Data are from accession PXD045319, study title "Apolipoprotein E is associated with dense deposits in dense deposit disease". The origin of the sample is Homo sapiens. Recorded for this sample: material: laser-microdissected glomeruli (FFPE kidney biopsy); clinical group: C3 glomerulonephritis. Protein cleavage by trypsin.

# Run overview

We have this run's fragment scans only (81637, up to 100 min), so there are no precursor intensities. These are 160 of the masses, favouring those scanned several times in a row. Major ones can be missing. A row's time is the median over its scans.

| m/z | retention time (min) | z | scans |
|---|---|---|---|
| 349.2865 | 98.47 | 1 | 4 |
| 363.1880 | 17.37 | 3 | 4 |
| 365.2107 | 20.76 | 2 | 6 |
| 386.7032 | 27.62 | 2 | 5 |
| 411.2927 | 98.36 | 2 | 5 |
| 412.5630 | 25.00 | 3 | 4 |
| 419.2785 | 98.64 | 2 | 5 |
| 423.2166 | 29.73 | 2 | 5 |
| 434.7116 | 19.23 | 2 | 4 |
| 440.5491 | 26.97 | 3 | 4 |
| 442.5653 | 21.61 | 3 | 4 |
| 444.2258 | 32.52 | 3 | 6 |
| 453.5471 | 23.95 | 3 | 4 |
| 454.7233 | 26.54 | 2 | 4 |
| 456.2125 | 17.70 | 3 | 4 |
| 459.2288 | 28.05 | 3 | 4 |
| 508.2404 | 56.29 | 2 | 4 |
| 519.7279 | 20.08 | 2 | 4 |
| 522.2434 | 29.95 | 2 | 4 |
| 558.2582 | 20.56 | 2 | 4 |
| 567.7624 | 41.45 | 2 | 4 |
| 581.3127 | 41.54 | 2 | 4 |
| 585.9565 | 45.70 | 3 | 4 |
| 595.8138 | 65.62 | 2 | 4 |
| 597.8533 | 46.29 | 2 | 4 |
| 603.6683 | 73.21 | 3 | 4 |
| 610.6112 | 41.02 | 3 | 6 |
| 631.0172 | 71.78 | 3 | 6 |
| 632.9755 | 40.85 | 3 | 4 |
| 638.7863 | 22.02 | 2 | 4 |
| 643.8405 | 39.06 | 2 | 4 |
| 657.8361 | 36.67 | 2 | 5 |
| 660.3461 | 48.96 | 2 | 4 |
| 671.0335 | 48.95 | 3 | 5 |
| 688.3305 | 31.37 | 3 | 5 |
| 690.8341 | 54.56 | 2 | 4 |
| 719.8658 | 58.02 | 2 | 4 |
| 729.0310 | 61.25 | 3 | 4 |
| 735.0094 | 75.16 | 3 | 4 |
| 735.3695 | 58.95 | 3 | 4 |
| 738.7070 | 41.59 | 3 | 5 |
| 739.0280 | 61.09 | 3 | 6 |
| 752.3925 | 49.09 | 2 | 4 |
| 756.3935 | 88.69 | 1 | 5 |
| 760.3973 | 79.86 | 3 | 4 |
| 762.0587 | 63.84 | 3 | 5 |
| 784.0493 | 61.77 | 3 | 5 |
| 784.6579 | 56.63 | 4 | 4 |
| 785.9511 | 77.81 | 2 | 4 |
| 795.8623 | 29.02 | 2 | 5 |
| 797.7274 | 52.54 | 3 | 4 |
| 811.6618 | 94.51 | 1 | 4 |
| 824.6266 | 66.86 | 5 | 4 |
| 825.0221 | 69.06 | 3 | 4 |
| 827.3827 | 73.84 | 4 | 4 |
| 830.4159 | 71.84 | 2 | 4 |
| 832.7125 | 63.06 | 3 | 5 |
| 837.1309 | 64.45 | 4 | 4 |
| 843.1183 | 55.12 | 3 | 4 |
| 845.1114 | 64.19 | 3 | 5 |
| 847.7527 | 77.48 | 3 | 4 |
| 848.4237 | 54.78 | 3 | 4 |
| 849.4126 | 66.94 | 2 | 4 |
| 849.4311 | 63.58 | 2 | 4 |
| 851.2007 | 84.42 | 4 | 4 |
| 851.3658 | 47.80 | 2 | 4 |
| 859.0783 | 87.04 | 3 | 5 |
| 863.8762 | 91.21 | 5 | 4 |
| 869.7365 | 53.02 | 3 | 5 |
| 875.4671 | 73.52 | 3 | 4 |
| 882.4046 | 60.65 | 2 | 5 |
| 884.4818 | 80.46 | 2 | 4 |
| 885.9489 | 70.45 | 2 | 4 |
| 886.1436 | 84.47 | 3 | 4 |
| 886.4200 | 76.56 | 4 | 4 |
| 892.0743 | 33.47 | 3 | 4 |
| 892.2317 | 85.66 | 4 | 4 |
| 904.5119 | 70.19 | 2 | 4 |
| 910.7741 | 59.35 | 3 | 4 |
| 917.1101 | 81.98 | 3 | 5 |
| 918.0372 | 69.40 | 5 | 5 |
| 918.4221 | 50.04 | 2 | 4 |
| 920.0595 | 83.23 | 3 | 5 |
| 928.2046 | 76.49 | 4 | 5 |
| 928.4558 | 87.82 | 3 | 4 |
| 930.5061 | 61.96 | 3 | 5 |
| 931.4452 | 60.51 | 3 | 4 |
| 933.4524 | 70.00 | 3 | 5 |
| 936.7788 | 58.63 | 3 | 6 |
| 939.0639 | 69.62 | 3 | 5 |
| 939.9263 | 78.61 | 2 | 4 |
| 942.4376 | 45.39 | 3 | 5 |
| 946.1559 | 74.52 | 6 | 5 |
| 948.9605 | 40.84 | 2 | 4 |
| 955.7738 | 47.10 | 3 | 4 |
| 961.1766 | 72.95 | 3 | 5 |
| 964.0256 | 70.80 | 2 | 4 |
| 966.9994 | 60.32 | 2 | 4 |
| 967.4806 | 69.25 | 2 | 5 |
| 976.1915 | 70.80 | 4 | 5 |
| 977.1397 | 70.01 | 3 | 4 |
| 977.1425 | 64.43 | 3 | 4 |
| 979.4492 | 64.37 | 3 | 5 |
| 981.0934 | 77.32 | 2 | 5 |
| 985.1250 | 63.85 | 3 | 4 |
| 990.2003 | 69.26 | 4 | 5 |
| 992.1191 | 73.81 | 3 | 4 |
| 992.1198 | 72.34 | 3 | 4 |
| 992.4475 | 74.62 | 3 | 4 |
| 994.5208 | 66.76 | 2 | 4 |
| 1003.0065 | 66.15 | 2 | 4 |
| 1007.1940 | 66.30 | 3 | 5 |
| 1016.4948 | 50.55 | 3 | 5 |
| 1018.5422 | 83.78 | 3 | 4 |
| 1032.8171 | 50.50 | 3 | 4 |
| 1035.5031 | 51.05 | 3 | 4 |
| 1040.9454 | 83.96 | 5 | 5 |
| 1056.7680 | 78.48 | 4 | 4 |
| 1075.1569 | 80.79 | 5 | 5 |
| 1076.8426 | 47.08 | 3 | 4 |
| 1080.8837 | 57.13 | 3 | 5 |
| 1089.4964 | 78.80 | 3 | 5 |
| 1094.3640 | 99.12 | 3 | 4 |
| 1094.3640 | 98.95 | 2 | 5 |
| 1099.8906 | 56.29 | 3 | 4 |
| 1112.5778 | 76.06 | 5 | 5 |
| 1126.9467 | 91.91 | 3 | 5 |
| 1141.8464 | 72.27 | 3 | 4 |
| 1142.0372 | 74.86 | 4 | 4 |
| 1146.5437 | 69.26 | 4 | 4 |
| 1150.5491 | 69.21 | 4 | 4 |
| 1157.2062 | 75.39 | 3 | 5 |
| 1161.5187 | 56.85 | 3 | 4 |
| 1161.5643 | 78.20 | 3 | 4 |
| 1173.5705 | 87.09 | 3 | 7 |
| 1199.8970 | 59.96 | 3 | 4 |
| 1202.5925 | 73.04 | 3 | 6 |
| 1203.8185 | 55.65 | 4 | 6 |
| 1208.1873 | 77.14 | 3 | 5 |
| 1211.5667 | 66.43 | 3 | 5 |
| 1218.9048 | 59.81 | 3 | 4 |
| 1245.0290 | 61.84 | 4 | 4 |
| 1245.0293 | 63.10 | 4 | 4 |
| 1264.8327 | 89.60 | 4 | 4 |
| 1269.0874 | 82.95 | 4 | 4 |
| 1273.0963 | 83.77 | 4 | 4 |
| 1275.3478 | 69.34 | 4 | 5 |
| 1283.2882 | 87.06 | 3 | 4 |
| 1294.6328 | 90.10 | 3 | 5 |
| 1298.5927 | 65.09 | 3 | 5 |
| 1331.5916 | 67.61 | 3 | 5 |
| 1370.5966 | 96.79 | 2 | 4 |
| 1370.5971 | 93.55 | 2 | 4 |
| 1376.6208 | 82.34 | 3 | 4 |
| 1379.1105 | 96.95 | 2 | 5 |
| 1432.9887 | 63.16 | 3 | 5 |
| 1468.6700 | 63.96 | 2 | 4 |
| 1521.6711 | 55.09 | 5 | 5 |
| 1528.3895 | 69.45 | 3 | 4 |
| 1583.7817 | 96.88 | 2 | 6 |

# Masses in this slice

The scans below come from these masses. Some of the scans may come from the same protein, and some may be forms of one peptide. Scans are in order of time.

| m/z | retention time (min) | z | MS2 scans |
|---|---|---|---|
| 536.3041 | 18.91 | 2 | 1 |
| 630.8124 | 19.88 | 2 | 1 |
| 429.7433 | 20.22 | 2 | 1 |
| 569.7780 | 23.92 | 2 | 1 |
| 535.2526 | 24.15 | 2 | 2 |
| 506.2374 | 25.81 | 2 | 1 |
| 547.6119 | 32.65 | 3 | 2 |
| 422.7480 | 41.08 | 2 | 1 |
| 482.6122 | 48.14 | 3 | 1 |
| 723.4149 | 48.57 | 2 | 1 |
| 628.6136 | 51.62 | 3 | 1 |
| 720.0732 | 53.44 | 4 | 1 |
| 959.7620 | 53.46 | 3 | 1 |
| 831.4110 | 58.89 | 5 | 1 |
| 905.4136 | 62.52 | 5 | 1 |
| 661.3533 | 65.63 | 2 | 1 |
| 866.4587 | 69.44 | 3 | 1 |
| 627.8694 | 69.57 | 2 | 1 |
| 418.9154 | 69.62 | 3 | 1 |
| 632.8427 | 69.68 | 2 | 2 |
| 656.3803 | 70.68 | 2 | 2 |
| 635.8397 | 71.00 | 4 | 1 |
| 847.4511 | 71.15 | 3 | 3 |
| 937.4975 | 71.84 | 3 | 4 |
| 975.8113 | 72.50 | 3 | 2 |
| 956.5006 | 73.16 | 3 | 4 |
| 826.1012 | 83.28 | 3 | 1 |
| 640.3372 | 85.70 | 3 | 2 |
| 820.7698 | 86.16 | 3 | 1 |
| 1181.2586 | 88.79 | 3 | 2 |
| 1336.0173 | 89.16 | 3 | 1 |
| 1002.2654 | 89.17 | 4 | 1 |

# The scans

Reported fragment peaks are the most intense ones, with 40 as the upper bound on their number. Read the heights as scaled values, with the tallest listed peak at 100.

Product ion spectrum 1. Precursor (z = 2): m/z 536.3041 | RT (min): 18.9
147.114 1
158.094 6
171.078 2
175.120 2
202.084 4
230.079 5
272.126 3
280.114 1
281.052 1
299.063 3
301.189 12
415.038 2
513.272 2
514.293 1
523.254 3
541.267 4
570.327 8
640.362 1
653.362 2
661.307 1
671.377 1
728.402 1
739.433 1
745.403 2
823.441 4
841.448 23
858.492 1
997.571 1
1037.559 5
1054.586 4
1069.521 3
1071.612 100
Identified fragments: precursor 1071.612 | y1-NH3 158.094 | y1 175.120 | y8 745.403 | y9 858.492 | b6 640.362 | b7 739.433
ID: (cam)-RLGGQAVGTR
Assignment confidence: moderate, 70%
Lower-ranked matches: none found
Protein: Laminin subunit alpha-5 (LAMA5, O15230), if the peptide is right

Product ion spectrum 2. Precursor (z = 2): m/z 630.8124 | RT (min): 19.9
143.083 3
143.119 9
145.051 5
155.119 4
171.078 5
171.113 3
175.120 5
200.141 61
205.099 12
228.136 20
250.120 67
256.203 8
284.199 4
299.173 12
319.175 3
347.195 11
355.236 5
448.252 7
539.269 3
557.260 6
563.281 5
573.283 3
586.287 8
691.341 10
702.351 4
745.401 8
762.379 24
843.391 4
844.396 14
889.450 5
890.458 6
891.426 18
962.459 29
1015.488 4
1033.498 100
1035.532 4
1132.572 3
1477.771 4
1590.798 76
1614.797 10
Identified fragments: y10 1033.498 | a2 200.141 | y9 962.459 | y7 762.379 | b2 228.136 | y8 891.426 | b3 299.173 | y6 691.341 | int(VA-CO) 143.119 | y4 448.252 | y5 563.281 | y1 175.120 | y10-H2O 1015.488 | int(VA) 171.113 | y11 1132.572 | int(AA) 143.083
ID: (cam)-AVAAEAQDTATR
Assignment confidence: moderate, 80%
Lower-ranked matches: none found
Protein: Laminin subunit alpha-5 (LAMA5, O15230), if the peptide is right

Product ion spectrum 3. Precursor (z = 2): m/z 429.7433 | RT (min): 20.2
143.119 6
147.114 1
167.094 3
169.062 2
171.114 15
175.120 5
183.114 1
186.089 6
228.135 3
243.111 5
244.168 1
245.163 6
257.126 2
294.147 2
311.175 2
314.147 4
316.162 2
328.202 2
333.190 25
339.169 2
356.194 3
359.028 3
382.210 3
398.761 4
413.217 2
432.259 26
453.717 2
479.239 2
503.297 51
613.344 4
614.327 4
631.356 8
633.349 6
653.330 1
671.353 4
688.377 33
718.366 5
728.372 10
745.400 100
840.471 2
Identified fragments: y8 745.400 | y5 503.297 | y7 688.377 | y4 432.259 | y3 333.190 | b2 171.114 | y8-NH3 728.372 | y6 631.356 | int(GQ) 186.089 | a2 143.119 | int(GGQ) 243.111 | y1 175.120 | int(GGQA) 314.147 | y7-NH3 671.353 | y6-H2O 613.344 | y6-NH3 614.327 | b3 228.135 | b4 356.194 | int(GQA) 257.126 | y3-NH3 316.162 | a4 328.202 | b4-NH3 339.169
ID: LGGQAVGTR
Assignment confidence: very high, 99%
Lower-ranked matches: none found
Protein: Laminin subunit alpha-5 (LAMA5, O15230)

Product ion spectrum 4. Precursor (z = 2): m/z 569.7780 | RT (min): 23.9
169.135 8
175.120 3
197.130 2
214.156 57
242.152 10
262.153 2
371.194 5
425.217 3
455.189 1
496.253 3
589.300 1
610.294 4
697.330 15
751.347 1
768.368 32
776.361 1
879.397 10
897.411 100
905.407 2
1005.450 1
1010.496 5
Identified fragments: y8 897.411 | a2 214.156 | y7 768.368 | y6 697.330 | b2 242.152 | y8-H2O 879.397 | y9 1010.496 | b3 371.194 | y5 610.294 | y4 496.253 | y3 425.217 | y1 175.120 | y2 262.153 | y7-NH3 751.347
ID: (cam)-AIEASNAYSR
Assignment confidence: high, 85%
Lower-ranked matches: none found
Protein: Laminin subunit alpha-5 (LAMA5, O15230)

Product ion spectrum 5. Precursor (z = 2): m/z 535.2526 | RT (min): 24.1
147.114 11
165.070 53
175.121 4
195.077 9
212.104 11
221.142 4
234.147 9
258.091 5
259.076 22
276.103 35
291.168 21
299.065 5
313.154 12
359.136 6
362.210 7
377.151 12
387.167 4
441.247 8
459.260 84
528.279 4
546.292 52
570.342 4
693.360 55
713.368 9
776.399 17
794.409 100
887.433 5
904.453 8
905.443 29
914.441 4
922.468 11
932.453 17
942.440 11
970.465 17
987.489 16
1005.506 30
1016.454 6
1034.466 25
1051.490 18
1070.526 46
Identified fragments: y8 794.409 | y5 459.260 | y7 693.360 | y6 546.292 | b2 276.103 | y9-NH3 905.443 | b2-NH3 259.076 | y3 291.168 | y8-H2O 776.399 | b3-CH4SO 313.154 | b3 377.151 | b2-CH4SO 212.104 | y1 147.114 | y9 922.468 | y2 234.147 | y5-H2O 441.247 | y9-H2O 904.453 | y4 362.210 | b2-H2O 258.091 | y6-H2O 528.279
ID: M(ox)QTFSPAGSK
Assignment confidence: very high, 99%
Lower-ranked matches: none found
Protein: Laminin subunit alpha-5 (LAMA5, O15230)

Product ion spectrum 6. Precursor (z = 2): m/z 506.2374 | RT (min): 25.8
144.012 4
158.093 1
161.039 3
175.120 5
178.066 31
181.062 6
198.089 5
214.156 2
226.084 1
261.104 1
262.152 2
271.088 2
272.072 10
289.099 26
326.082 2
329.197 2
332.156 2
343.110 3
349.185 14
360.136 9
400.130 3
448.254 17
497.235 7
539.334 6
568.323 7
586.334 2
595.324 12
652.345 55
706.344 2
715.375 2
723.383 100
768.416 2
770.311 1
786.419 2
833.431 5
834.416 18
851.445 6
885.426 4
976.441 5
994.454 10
Identified fragments: y7 723.383 | y6 652.345 | b2 289.099 | y8-NH3 834.416 | y4 448.254 | y3 349.185 | y5 595.324 | b2-NH3 272.072 | b3 360.136 | precursor-H2O++ 497.235 | y8 851.445 | y1 175.120 | y8-H2O 833.431 | b3-NH3 343.110 | b4-NH3 400.130 | b2-H2O 271.088 | y2 262.152 | y3-NH3 332.156 | y1-NH3 158.093 | a2 261.104
ID: C(cam)QAGFVSSR
Assignment confidence: very high, 99%
Lower-ranked matches: none found
Protein: Laminin subunit alpha-5 (LAMA5, O15230)

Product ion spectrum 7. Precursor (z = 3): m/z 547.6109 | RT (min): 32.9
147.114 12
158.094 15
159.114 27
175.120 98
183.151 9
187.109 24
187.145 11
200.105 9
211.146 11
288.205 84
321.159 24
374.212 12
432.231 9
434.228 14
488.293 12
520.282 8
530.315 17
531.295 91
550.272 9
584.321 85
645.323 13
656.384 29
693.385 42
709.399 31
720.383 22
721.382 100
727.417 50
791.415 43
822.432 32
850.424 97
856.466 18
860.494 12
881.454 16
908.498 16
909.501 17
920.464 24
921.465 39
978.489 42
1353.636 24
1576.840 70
Identified fragments: b6 721.382 | y1 175.120 | b7 850.424 | b5 584.321 | y2 288.205 | y7-CH4SO 727.417 | y7 791.415 | a6 693.385 | b9 978.489 | b8 921.465 | a7 822.432 | y6-CH4SO 656.384 | b12 1353.636 | y8 920.464 | y6 720.383 | y8-CH4SO 856.466 | y1-NH3 158.094 | int(AQ) 200.105 | y4 550.272
ID: DRLAQHEAGLM(ox)DLR
Assignment confidence: very high, 99%
Lower-ranked matches: none found
Protein: Laminin subunit alpha-5 (LAMA5, O15230)

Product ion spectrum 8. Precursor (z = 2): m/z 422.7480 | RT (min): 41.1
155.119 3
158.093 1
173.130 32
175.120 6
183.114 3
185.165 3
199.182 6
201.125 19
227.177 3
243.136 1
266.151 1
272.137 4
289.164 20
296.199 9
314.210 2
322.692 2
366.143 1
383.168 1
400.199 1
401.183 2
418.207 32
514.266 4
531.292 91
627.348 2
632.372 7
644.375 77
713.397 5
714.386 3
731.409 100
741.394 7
Identified fragments: y6 731.409 | y4 531.292 | y5 644.375 | a2 173.130 | y3 418.207 | y2 289.164 | b2 201.125 | b3-H2O 296.199 | y1 175.120 | int(IL-CO) 199.182 | y6-H2O 713.397 | y2-NH3 272.137 | y4-NH3 514.266 | y6-NH3 714.386 | b2-H2O 183.114 | int(IL) 227.177 | y3-NH3 401.183 | y5-NH3 627.348 | b3 314.210 | y5++ 322.692 | y3-H2O 400.199 | int(LE) 243.136 | y4++ 266.151 | y1-NH3 158.093
ID: LSILENR
Assignment confidence: very high, 99%
Lower-ranked matches: none found
Protein: Laminin subunit alpha-5 (LAMA5, O15230)

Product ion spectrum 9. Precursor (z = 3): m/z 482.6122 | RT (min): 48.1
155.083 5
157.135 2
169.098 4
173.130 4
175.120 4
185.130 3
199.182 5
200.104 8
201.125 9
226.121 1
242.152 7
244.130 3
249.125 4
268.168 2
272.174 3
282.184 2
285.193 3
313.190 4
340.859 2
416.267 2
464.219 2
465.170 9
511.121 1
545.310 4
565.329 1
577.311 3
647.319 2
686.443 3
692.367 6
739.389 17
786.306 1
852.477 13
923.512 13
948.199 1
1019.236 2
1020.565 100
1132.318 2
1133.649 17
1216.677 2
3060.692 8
Identified fragments: y8 1020.565 | y5 739.389 | y9 1133.649 | y6 852.477 | y7 923.512 | b3 200.104 | int(QL) 242.152 | y1 175.120 | y4 545.310 | b4 313.190 | int(PA) 169.098 | a4 285.193 | int(AL) 185.130 | int(AL-CO) 157.135 | int(LPA) 282.184 | y3 416.267
ID: AGALLPAIH(cam)EQLR
Assignment confidence: moderate, 75%
Lower-ranked matches: none found
Protein: Laminin subunit alpha-5 (LAMA5, O15230), if the peptide is right

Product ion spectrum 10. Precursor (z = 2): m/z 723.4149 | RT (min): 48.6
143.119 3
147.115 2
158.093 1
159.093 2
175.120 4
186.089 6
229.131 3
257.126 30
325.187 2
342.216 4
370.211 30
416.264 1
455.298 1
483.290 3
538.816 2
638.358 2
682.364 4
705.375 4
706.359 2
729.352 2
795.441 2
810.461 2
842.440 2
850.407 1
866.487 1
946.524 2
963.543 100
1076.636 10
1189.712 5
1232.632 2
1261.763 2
Identified fragments: y8 963.543 | b4 370.211 | b3 257.126 | y9 1076.636 | b2 186.089 | y10 1189.712 | y5 682.364 | a4 342.216 | y1 175.120 | a3 229.131 | b5 483.290 | y8-NH3 946.524 | y9++ 538.816 | a5 455.298 | a2 158.093 | y3 416.264 | y7 866.487
ID: (cam)-AGALLPAIHEQLR
Assignment confidence: moderate, 70%
Lower-ranked matches: none found
Protein: Laminin subunit alpha-5 (LAMA5, O15230), if the peptide is right

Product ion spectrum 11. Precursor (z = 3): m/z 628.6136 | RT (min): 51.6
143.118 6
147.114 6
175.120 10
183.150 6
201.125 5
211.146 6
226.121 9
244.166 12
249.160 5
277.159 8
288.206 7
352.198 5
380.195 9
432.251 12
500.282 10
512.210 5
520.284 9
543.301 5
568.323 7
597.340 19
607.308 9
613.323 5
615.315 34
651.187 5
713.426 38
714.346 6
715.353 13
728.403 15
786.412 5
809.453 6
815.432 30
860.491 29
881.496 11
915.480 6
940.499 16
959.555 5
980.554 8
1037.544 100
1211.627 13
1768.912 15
Identified fragments: y6 615.315 | y8 815.432 | y7 728.403 | y2 244.166 | y5 500.282 | y1 147.114 | b5 651.187
ID: C(cam)DQC(cam)SLGTFSLDAANPK
Assignment confidence: high, 90%
Lower-ranked matches: none found
Protein: Laminin subunit alpha-5 (LAMA5, O15230)

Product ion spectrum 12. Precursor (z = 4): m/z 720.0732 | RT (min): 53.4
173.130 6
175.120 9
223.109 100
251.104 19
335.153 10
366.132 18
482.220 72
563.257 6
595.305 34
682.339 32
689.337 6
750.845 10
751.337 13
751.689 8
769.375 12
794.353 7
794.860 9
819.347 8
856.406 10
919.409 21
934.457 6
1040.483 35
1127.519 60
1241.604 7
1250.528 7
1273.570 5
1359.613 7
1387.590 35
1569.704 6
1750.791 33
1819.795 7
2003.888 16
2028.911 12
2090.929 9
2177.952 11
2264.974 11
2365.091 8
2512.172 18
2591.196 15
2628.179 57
Identified fragments: a2 223.109 | y3 482.220 | y10 1127.519 | y9 1040.483 | y4 595.305 | b15 1750.791 | y5 682.339 | b16++ 919.409 | b2 251.104 | b3 366.132 | y22 2512.172 | b18-H2O 2003.888 | y20+++ 751.337 | y6 769.375 | b20-H2O 2177.952 | b21-H2O 2264.974 | y7 856.406 | y2 335.153 | b19-H2O 2090.929 | y1 175.120 | y21 2365.091 | b14++ 819.347 | b16-H2O 1819.795 | y12++ 689.337 | y17++ 934.457
ID: SYDFISHC(cam)AAQGYHISPSSSSLFC(cam)R
Assignment confidence: very high, 99%
Lower-ranked matches: none found
Protein: Laminin subunit alpha-5 (LAMA5, O15230)

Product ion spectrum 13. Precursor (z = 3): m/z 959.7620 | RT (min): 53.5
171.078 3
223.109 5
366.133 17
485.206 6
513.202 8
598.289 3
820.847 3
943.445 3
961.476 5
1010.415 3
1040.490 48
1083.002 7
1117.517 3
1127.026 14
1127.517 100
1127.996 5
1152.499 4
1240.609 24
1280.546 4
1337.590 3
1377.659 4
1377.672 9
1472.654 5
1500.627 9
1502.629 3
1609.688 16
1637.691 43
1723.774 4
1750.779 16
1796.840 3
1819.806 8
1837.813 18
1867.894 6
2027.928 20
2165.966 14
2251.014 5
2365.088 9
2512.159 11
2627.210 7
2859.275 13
Same neutral mass as scan 12, at another charge and at about the same time. Recurring here: scan 12's b3, b15, y9, y10, y21 and y22.
Identified fragments: y10 1127.517 | y9 1040.490 | b14 1637.691 | y11 1240.609 | y18 2027.928 | b16 1837.813 | b3 366.133 | b15 1750.779 | a14 1609.688 | y22 2512.159 | b13 1500.627 | y21 2365.088 | b4 513.202 | b16-H2O 1819.806 | y19++ 1083.002 | y23 2627.210 | y17 1867.894 | a4 485.206 | a2 223.109 | y12 1377.659 | b11 1280.546 | b10 1152.499 | y8 943.445 | y20-H2O++ 1117.517 | b12 1337.590 | b8 1010.415 | y16 1796.840
ID: SYDFISHC(cam)AAQGYHISPSSSSLFC(cam)R
Assignment confidence: very high, 99%
Lower-ranked matches: none found
Protein: Laminin subunit alpha-5 (LAMA5, O15230)

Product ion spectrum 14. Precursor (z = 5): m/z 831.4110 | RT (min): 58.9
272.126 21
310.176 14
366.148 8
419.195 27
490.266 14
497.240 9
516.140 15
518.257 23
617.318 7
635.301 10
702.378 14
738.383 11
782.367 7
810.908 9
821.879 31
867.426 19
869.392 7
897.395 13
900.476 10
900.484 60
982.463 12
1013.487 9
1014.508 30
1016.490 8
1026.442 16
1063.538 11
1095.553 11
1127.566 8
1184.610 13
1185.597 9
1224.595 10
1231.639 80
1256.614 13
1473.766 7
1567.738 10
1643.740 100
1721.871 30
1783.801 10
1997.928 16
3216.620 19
Identified fragments: y11 1231.639 | y15 1721.871 | b4 419.195 | b5 518.257 | b3 272.126 | a5 490.266 | y6 702.378 | y9 1063.538 | y8 900.476 | y14++ 810.908 | y13 1473.766
ID: GDVFVPM(ox)ESRPDVVLQGNQM(ox)SITFLEPAYPTPGHVHR
Assignment confidence: high, 90%
Lower-ranked matches: none found
Protein: Laminin subunit alpha-5 (LAMA5, O15230)

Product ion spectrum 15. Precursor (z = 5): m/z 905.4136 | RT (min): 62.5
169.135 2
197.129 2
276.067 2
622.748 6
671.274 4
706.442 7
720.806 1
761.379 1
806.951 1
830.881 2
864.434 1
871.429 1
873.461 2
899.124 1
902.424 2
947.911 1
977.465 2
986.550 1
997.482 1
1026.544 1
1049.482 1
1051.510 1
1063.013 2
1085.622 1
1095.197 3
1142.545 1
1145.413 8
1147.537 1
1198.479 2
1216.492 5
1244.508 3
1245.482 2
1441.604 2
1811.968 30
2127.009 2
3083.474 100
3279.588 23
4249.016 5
Identified fragments: y27 3083.474 | y29 3279.588 | b9 1145.413 | b10++ 622.748 | b11++ 671.274 | y7 873.461 | y17-H2O 2127.009 | b2 276.067 | int(VP) 197.129 | int(VP-CO) 169.135 | y8 986.550 | y9 1085.622 | b12++ 720.806
ID: C(cam)DTC(cam)SQQHQVPVPGGPVGHSIHC(cam)EVC(cam)DHC(cam)VVLLLDDLER
Assignment confidence: low, 60%
Lower-ranked matches: none found
Protein: Laminin subunit alpha-5 (LAMA5, O15230), if the peptide is right

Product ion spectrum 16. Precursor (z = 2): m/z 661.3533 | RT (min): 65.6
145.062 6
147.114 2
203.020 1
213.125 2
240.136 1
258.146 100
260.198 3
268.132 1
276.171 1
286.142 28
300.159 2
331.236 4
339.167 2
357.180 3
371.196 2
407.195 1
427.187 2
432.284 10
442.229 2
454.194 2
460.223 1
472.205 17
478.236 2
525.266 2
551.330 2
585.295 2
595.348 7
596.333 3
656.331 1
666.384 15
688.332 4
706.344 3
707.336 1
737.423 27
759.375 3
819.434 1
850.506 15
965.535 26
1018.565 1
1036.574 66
Identified fragments: a2 258.146 | y10 1036.574 | b2 286.142 | y7 737.423 | y9 965.535 | b4 472.205 | y6 666.384 | y8 850.506 | y4 432.284 | y5 595.348 | a1 145.062 | y3 331.236 | b3 357.180 | y2 260.198 | int(ADLA) 371.196 | y1 147.114 | int(LAD) 300.159 | b5 585.295 | b3-H2O 339.167 | b4-H2O 454.194 | y10-H2O 1018.565 | int(AAYT) 407.195 | b6 656.331 | b2-H2O 268.132
ID: (cam)-DLADLAAYTALK
Assignment confidence: low, 45%
Lower-ranked matches: D(cam)LADLAAYTALK (very low, 10%)
Protein: Laminin subunit alpha-5 (LAMA5, O15230), if the peptide is right

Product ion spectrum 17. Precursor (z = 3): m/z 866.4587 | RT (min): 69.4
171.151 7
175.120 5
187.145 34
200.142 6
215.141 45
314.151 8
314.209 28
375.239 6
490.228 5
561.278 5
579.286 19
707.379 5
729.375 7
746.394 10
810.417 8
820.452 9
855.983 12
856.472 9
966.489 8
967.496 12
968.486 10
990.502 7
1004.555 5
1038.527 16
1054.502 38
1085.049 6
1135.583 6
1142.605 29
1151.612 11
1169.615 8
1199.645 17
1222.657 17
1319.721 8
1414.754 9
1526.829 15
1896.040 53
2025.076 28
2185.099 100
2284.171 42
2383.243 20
Identified fragments: y19 2185.099 | y17 1896.040 | b2 215.141 | y20 2284.171 | a2 187.145 | y20++ 1142.605 | b3 314.209 | y18 2025.076 | y21 2383.243 | y10 1199.645 | y13 1526.829 | y15++ 855.983 | y14++ 820.452 | y3 375.239 | y12++ 707.379 | y1 175.120
ID: TLVVC(cam)EGQALLDVTH(cam)SELTVTVR
Assignment confidence: low, 60%
Lower-ranked matches: TLVVC(cam)EGQALLDVTHSE(cam)LTVTVR (very low, 5%)
Protein: Laminin subunit alpha-5 (LAMA5, O15230), if the peptide is right

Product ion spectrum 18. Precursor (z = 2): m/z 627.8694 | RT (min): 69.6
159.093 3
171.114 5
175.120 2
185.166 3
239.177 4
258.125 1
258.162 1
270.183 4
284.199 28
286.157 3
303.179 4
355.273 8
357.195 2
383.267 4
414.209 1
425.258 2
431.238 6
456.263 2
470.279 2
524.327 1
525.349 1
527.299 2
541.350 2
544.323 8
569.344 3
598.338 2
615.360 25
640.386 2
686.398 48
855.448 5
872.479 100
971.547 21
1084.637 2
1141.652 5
Identified fragments: y8 872.479 | y7 686.398 | b3 284.199 | y6 615.360 | y9 971.547 | a4 355.273 | y5 544.323 | y4 431.238 | y11 1141.652 | y8-NH3 855.448 | b2 171.114 | b4 383.267 | y3 303.179 | int(GLV) 270.183 | immonium W 159.093 | int(VW) 286.157 | b5 569.344 | int(VWA) 357.195 | y1 175.120 | int(GLVW) 456.263 | y5-NH3 527.299 | b6 640.386 | a5 541.350 | y6-NH3 598.338 | int(LVWA) 470.279 | y10 1084.637 | int(VW-CO) 258.162 | y4-NH3 414.209 | int(WA) 258.125
ID: LGLVWAALQGAR
Assignment confidence: very high, 99%
Lower-ranked matches: none found
Protein: Laminin subunit alpha-5 (LAMA5, O15230)

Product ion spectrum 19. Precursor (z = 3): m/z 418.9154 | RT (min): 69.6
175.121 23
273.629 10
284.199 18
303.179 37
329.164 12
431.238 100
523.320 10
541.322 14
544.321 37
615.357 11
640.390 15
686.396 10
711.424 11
The same neutral mass as scan 18, at another charge and at about the same time. Shared peaks include that scan's b3, b6, y1, y3, y4, y5, y6 and y7.
Identified fragments: y4 431.238 | y3 303.179 | y5 544.321 | y1 175.121 | b3 284.199 | b6 640.390 | int(WAA) 329.164 | b7 711.424 | y6 615.357 | y7 686.396
ID: LGLVWAALQGAR
Assignment confidence: very high, 99%
Lower-ranked matches: none found
Protein: Laminin subunit alpha-5 (LAMA5, O15230)

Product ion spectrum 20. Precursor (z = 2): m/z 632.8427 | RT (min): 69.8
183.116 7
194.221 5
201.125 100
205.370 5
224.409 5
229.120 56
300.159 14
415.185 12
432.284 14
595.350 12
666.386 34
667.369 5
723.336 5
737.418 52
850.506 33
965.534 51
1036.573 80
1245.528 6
Identified fragments: a2 201.125 | y10 1036.573 | b2 229.120 | y7 737.418 | y9 965.534 | y6 666.386 | y8 850.506 | y4 432.284 | b3 300.159 | b4 415.185 | y5 595.350
ID: DLADLAAYTALK
Assignment confidence: very high, 99%
Lower-ranked matches: none found
Protein: Laminin subunit alpha-5 (LAMA5, O15230)

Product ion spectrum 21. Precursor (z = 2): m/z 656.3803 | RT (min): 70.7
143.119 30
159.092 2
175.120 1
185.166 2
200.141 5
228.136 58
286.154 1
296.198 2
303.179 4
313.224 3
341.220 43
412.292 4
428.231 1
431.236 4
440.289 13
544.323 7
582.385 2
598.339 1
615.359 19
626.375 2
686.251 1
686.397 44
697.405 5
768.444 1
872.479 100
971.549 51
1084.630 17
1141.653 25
Relative to scan 19, the neutral mass is about 57.02 Da heavier. Shared peaks include scan 19's y1, y3, y4, y5, y6 and y7. Shifted by that mass: that scan's b3 to 341.220, b6 to 697.405, b7 to 768.444.
Identified fragments: y8 872.479 | b2 228.136 | y9 971.549 | y7 686.397 | b3 341.220 | a1 143.119 | y11 1141.653 | y6 615.359 | y10 1084.630 | b4 440.289 | y5 544.323 | a2 200.141 | b6 697.405 | a4 412.292 | y4 431.236 | y3 303.179 | a3 313.224 | b5 626.375 | immonium W 159.092 | y8-NH3++ 428.231 | b7 768.444 | y3-NH3 286.154 | y1 175.120 | y6-NH3 598.339
ID: (cam)-LGLVWAALQGAR
Assignment confidence: high, 90%
Lower-ranked matches: none found
Protein: Laminin subunit alpha-5 (LAMA5, O15230)

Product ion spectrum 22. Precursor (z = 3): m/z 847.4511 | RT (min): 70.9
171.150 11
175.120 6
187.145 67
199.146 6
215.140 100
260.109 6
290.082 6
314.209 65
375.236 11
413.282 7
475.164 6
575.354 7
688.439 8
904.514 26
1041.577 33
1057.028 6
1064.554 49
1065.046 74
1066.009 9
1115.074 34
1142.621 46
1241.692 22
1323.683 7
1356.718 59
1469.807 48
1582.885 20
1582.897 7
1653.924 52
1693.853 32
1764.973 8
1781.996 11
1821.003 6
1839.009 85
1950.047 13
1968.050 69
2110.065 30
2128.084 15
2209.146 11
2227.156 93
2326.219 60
Identified fragments: b2 215.140 | y20 2227.156 | y17 1839.009 | y19++ M+1 1065.046 | y18 1968.050 | a2 187.145 | b3 314.209 | y21 2326.219 | y12 1356.718 | y15 1653.924 | y19++ 1064.554 | y13 1469.807 | y10 1142.621 | y9 1041.577 | y19-H2O 2110.065 | y8 904.514 | y11 1241.692 | y14 1582.885 | y19 2128.084 | y18-H2O 1950.047 | y3 375.236 | y20-H2O 2209.146 | int(VV-CO) 171.150 | y16 1781.996 | y6 688.439 | y16-NH3 1764.973 | b4 413.282 | y5 575.354 | int(C(cam)E) 290.082 | y1 175.120 | y17-H2O 1821.003 | int(VV) 199.146 | int(C(cam)EGQ) 475.164 | int(VC(cam)) 260.109
ID: TLVVC(cam)EGQALLDVTHSELTVTVR
Assignment confidence: very high, 99%
Lower-ranked matches: none found
Protein: Laminin subunit alpha-5 (LAMA5, O15230)

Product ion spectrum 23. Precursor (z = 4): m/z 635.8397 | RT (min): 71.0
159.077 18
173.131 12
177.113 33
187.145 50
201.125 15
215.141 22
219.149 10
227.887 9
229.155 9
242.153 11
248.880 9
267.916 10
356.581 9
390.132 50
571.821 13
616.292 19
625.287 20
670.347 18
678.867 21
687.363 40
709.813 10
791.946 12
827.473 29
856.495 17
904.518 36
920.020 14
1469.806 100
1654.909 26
The same neutral mass as scan 22, at another charge and at about the same time. The peaks in common include that scan's b2, y8 and y13.
Identified fragments: y13 1469.806 | a2 187.145 | y8 904.518 | y15++ 827.473 | b2 215.141 | y12++ 678.867 | y12-NH3++ 670.347 | int(VT) 201.125 | y17++ 920.020 | y10++ 571.821 | y14++ 791.946 | int(VT-CO) 173.131
ID: TLVVC(cam)EGQALLDVTHSELTVTVR
Assignment confidence: high, 90%
Lower-ranked matches: none found
Protein: Laminin subunit alpha-5 (LAMA5, O15230)

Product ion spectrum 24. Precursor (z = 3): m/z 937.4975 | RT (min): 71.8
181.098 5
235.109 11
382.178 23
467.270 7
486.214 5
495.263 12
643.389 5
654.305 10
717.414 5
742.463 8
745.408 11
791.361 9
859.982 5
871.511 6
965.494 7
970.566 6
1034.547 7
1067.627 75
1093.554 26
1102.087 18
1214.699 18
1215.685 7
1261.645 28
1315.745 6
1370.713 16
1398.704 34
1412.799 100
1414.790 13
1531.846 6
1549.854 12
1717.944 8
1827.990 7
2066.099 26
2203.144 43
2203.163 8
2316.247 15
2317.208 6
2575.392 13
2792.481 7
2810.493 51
Identified fragments: y13 1412.799 | y10 1067.627 | precursor 2810.493 | y20 2203.144 | b12 1398.704 | b11 1261.645 | b9 1093.554 | y19 2066.099 | b3 382.178 | y20++ 1102.087 | y11 1214.699 | a12 1370.713 | y21 2316.247 | b4 495.263 | y14 1549.854 | b6 745.408 | b2 235.109 | y16 1717.944 | y7 742.463 | y17-H2O 1827.990 | a4 467.270 | b8 965.494 | y9 970.566 | y12 1315.745 | y14-H2O 1531.846 | y8 871.511 | y6 643.389 | int(HGYQ) 486.214 | a6 717.414
ID: YAFLLHGYQPAHPTFPVEVLINAGR
Assignment confidence: very high, 99%
Lower-ranked matches: none found
Protein: Laminin subunit alpha-5 (LAMA5, O15230)

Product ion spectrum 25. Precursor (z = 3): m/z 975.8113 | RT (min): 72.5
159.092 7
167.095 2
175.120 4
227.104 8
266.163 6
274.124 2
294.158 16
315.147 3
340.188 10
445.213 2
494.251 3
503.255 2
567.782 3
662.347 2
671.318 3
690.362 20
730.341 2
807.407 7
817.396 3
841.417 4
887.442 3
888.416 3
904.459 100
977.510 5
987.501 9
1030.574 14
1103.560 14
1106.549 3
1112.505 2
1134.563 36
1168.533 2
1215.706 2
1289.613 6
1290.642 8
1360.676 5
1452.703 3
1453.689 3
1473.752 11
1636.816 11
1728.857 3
Identified fragments: y8 904.459 | b10 1134.563 | b6 690.362 | b2 294.158 | y10 1103.560 | b13 1473.752 | b14 1636.816 | int(PEL) 340.188 | b9 987.501 | int(PE) 227.104 | y7 807.407 | immonium W 159.092 | a2 266.163 | b12 1360.676 | y1 175.120 | int(PELYWQ) 817.396 | b10++ 567.782 | y12 1452.703 | b9++ 494.251 | int(WQ) 315.147 | y8-NH3 887.442 | int(PELY) 503.255 | int(PEAF) 445.213 | a1 167.095
ID: H(cam)VPEAVPEAFPELYWQAPPSYLGDR
Assignment confidence: very low, 25%
Lower-ranked matches: (cam)-HVPEAVPEAFPELYWQAPPSYLGDR (very low, 10%)
Protein: Laminin subunit alpha-5 (LAMA5, O15230), if the peptide is right

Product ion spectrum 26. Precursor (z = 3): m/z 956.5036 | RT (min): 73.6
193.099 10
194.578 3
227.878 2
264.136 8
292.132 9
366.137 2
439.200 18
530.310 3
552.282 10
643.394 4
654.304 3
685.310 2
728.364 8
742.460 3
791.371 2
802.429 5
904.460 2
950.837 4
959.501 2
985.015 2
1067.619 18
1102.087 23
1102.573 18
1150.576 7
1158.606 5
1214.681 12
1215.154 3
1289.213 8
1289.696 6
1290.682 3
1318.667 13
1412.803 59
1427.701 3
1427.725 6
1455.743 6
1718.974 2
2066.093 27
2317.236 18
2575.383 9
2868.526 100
Against scan 24, this peptide measures about 57.02 Da heavier. Recurring here: scan 24's y6, y7, y10, y11, y13, y19 and y20++. Moved by the same mass: scan 24's b2 to 292.132, b3 to 439.200, b4 to 552.282, b6 to 802.429, b9 to 1150.576.
Identified fragments: y13 1412.803 | y19 2066.093 | y20++ 1102.087 | y10 1067.619 | b3 439.200 | b11 1318.667 | y11 1214.681 | b4 552.282 | a1 193.099 | b2 292.132 | b12++ 728.364 | a2 264.136 | b9 1150.576 | a12 1427.725 | b12 1455.743 | y21++ 1158.606 | b6 802.429 | precursor-NH3+++ 950.837 | y6 643.394 | y7 742.460 | y5 530.310 | y22++ 1215.154
ID: (cam)-YAFLLHGYQPAHPTFPVEVLINAGR
Assignment confidence: moderate, 70%
Lower-ranked matches: none found
Protein: Laminin subunit alpha-5 (LAMA5, O15230), if the peptide is right

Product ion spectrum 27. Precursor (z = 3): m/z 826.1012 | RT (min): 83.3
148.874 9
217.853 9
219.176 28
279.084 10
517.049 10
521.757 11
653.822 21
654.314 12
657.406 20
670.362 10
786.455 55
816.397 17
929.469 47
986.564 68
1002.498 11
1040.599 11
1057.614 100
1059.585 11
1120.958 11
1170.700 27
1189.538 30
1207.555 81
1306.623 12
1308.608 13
Identified fragments: y9 1057.614 | b10 1207.555 | y8 986.564 | y6 786.455 | b8 929.469 | b10-H2O 1189.538 | y10 1170.700 | b11++ 653.822 | y5 657.406 | b7 816.397 | b11 1306.623 | y9-NH3 1040.599 | int(M(ox)M) 279.084
ID: NTVSREELM(ox)MVLASLEQLQIR
Assignment confidence: low, 50%
Lower-ranked matches: NTVSREELMM(ox)VLASLEQLQIR (very low, 35%)
Protein: Laminin subunit alpha-5 (LAMA5, O15230)

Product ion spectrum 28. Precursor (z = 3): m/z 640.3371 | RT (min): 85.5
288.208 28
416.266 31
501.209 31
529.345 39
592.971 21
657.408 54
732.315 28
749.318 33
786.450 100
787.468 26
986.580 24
Identified fragments: y6 786.450 | y5 657.408 | y4 529.345 | b6 749.318 | y3 416.266 | b4-H2O 501.209 | y2 288.208 | y8 986.580
ID: EELM(ox)MVLASLEQLQIR
Assignment confidence: moderate, 75%
Lower-ranked matches: EELMM(ox)VLASLEQLQIR (very low, 15%)
Protein: Laminin subunit alpha-5 (LAMA5, O15230)

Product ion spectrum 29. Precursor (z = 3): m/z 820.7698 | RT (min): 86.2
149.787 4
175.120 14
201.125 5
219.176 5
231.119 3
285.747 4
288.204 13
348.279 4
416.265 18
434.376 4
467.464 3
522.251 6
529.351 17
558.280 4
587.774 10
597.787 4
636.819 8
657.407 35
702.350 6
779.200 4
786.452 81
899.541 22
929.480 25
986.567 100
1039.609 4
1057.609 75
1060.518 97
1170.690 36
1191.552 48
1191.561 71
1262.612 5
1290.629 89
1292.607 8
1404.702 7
Identified fragments: y8 986.567 | b9 1060.518 | b11 1290.629 | y6 786.452 | y9 1057.609 | b10 1191.552 | y10 1170.690 | y5 657.407 | b8 929.480 | y7 899.541 | y3 416.265 | y4 529.351 | y1 175.120 | y2 288.204 | b10-NH3++ 587.774 | b11-H2O++ 636.819 | b9-NH3++ 522.251 | b12++ 702.350 | int(TV) 201.125 | y9-H2O 1039.609 | int(MV) 231.119
ID: NTVSREELMMVLASLEQLQIR
Assignment confidence: very high, 99%
Lower-ranked matches: none found
Protein: Laminin subunit alpha-5 (LAMA5, O15230)

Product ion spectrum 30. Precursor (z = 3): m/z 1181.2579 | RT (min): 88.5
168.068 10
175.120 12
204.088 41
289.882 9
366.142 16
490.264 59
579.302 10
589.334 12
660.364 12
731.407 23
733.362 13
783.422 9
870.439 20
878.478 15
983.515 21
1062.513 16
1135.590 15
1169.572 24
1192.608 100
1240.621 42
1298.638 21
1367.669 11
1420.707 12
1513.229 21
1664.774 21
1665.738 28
Identified fragments: y11 1192.608 | y4 490.264 | b10 1240.621 | b9 1169.572 | y7 731.407 | y15 1664.774 | b7 983.515 | b6 870.439 | y10 1135.590 | y8 878.478 | b13++ 733.362 | y1 175.120 | y6 660.364 | y13 1420.707 | y5 589.334 | b4 579.302
ID: (cam)-VHWVYQLGEAGPAVLSIDEDIGEQFAAVSLDR
Assignment confidence: very low, 35%
Lower-ranked matches: VH(cam)WVYQLGEAGPAVLSIDEDIGEQFAAVSLDR (very low, 30%)
Protein: Laminin subunit alpha-5 (LAMA5, O15230), if the peptide is right

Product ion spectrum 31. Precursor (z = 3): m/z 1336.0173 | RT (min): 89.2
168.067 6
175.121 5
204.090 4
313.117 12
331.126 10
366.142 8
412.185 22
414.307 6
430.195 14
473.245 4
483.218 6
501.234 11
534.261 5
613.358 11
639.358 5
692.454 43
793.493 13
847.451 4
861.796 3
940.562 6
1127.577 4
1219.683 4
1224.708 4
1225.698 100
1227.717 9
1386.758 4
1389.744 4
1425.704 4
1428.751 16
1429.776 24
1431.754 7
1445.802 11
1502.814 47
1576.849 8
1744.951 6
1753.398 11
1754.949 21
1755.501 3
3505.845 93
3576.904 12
Identified fragments: y11 1225.698 | y32 3505.845 | y14 1502.814 | y6 692.454 | b4-H2O 412.185 | y13-NH3 1428.751 | b4 430.195 | y7 793.493 | y33 3576.904 | b3-H2O 313.117 | y13 1445.802 | b5 501.234 | y11++ 613.358 | y32++ 1753.398 | b3 331.126 | b5-H2O 483.218 | y8 940.562 | y1 175.121 | int(PSTFT) 534.261
ID: (cam)-GDTVAPGAEGLLNLRPDDFVFYVGGYPSTFTPPPLLR
Assignment confidence: very low, 25%
Lower-ranked matches: GD(cam)TVAPGAEGLLNLRPDDFVFYVGGYPSTFTPPPLLR (very low, 5%)
Protein: Laminin subunit alpha-5 (LAMA5, O15230), if the peptide is right

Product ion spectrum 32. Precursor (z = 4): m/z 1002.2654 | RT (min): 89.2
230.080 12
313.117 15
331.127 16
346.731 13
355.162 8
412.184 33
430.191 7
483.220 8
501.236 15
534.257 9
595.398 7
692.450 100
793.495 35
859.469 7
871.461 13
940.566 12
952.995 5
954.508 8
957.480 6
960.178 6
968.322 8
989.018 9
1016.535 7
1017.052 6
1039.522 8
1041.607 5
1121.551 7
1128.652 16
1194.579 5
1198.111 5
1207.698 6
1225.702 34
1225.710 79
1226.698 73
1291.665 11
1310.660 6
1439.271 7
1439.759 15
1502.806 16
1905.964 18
Identified fragments: y6 692.450 | y7 793.495 | y11 1225.702 | b4-H2O 412.184 | y10 1128.652 | y14 1502.806 | b3 331.127 | b5 501.236 | b3-H2O 313.117 | y6++ 346.731 | y8 940.566 | b2 230.080 | int(PSTFT) 534.257 | b20-NH3++ 1039.522 | b5-H2O 483.220 | int(PGAE) 355.162 | y5 595.398 | b21++ 1121.551 | b4 430.191 | y11-H2O 1207.698 | y9 1041.607 | b22-NH3++ 1194.579
ID: (cam)-GDTVAPGAEGLLNLRPDDFVFYVGGYPSTFTPPPLLR
Assignment confidence: very low, 30%
Lower-ranked matches: none found
Protein: Laminin subunit alpha-5 (LAMA5, O15230), if the peptide is right

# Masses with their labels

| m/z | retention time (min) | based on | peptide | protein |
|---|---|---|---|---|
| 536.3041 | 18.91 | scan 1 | (cam)-RLGGQAVGTR (uncertain) | LAMA5, if the peptide is right |
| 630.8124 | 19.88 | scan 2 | (cam)-AVAAEAQDTATR (uncertain) | LAMA5, if the peptide is right |
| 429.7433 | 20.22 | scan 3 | LGGQAVGTR | LAMA5 |
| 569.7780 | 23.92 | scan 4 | (cam)-AIEASNAYSR | LAMA5 |
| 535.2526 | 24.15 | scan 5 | M(ox)QTFSPAGSK | LAMA5 |
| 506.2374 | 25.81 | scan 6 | C(cam)QAGFVSSR | LAMA5 |
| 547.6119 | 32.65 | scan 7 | DRLAQHEAGLM(ox)DLR | LAMA5 |
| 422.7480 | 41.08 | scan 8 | LSILENR | LAMA5 |
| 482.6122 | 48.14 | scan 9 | AGALLPAIH(cam)EQLR (uncertain) | LAMA5, if the peptide is right |
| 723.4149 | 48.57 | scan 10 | (cam)-AGALLPAIHEQLR (uncertain) | LAMA5, if the peptide is right |
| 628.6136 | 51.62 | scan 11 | C(cam)DQC(cam)SLGTFSLDAANPK | LAMA5 |
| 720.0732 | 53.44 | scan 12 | SYDFISHC(cam)AAQGYHISPSSSSLFC(cam)R | LAMA5 |
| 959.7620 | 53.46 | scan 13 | SYDFISHC(cam)AAQGYHISPSSSSLFC(cam)R | LAMA5 |
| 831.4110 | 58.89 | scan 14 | GDVFVPM(ox)ESRPDVVLQGNQM(ox)SITFLEPAYPTPGHVHR | LAMA5 |
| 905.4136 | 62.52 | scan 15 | C(cam)DTC(cam)SQQHQVPVPGGPVGHSIHC(cam)EVC(cam)DHC(cam)VVLLLDDLER (uncertain) | LAMA5, if the peptide is right |
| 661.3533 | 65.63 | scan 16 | (cam)-DLADLAAYTALK (only a guess) | LAMA5, if the peptide is right |
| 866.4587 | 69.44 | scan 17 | TLVVC(cam)EGQALLDVTH(cam)SELTVTVR (uncertain) | LAMA5, if the peptide is right |
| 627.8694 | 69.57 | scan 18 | LGLVWAALQGAR | LAMA5 |
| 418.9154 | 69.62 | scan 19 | LGLVWAALQGAR | LAMA5 |
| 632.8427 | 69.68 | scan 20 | DLADLAAYTALK | LAMA5 |
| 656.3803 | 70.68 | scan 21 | (cam)-LGLVWAALQGAR | LAMA5 |
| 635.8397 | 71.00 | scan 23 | TLVVC(cam)EGQALLDVTHSELTVTVR | LAMA5 |
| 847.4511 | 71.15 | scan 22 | TLVVC(cam)EGQALLDVTHSELTVTVR | LAMA5 |
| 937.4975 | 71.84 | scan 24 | YAFLLHGYQPAHPTFPVEVLINAGR | LAMA5 |
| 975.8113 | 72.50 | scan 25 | H(cam)VPEAVPEAFPELYWQAPPSYLGDR (only a guess) | LAMA5, if the peptide is right |
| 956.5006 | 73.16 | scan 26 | (cam)-YAFLLHGYQPAHPTFPVEVLINAGR (uncertain) | LAMA5, if the peptide is right |
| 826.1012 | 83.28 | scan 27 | NTVSREELM(ox)MVLASLEQLQIR (site uncertain) | LAMA5 |
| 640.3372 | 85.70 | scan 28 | EELM(ox)MVLASLEQLQIR (site uncertain) | LAMA5 |
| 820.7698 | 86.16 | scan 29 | NTVSREELMMVLASLEQLQIR | LAMA5 |
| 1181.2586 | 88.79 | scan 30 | (cam)-VHWVYQLGEAGPAVLSIDEDIGEQFAAVSLDR (only a guess) | LAMA5, if the peptide is right |
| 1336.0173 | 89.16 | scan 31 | (cam)-GDTVAPGAEGLLNLRPDDFVFYVGGYPSTFTPPPLLR (only a guess) | LAMA5, if the peptide is right |
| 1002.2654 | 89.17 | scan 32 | (cam)-GDTVAPGAEGLLNLRPDDFVFYVGGYPSTFTPPPLLR (only a guess) | LAMA5, if the peptide is right |

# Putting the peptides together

- Scans 3, 4, 5, 6, 7, 8, 11, 12, 13, 14, 18, 19, 20, 21, 22, 23, 24, 27, 28 and 29: 15 peptides of Laminin subunit alpha-5 (LAMA5, O15230). These scans cover residues 1299-1323, 1342-1364, 1397-1421, 1607-1623, 1723-1759, 1776-1796, 1895-1903, 2250-2258, 2372-2385, 2472-2481, 2518-2527, 2583-2594, 2697-2703 and 2752-2763 of its 3695 residues. Scans 1, 2, 9, 10, 15, 16, 17, 25, 26, 30, 31 and 32 may belong here too.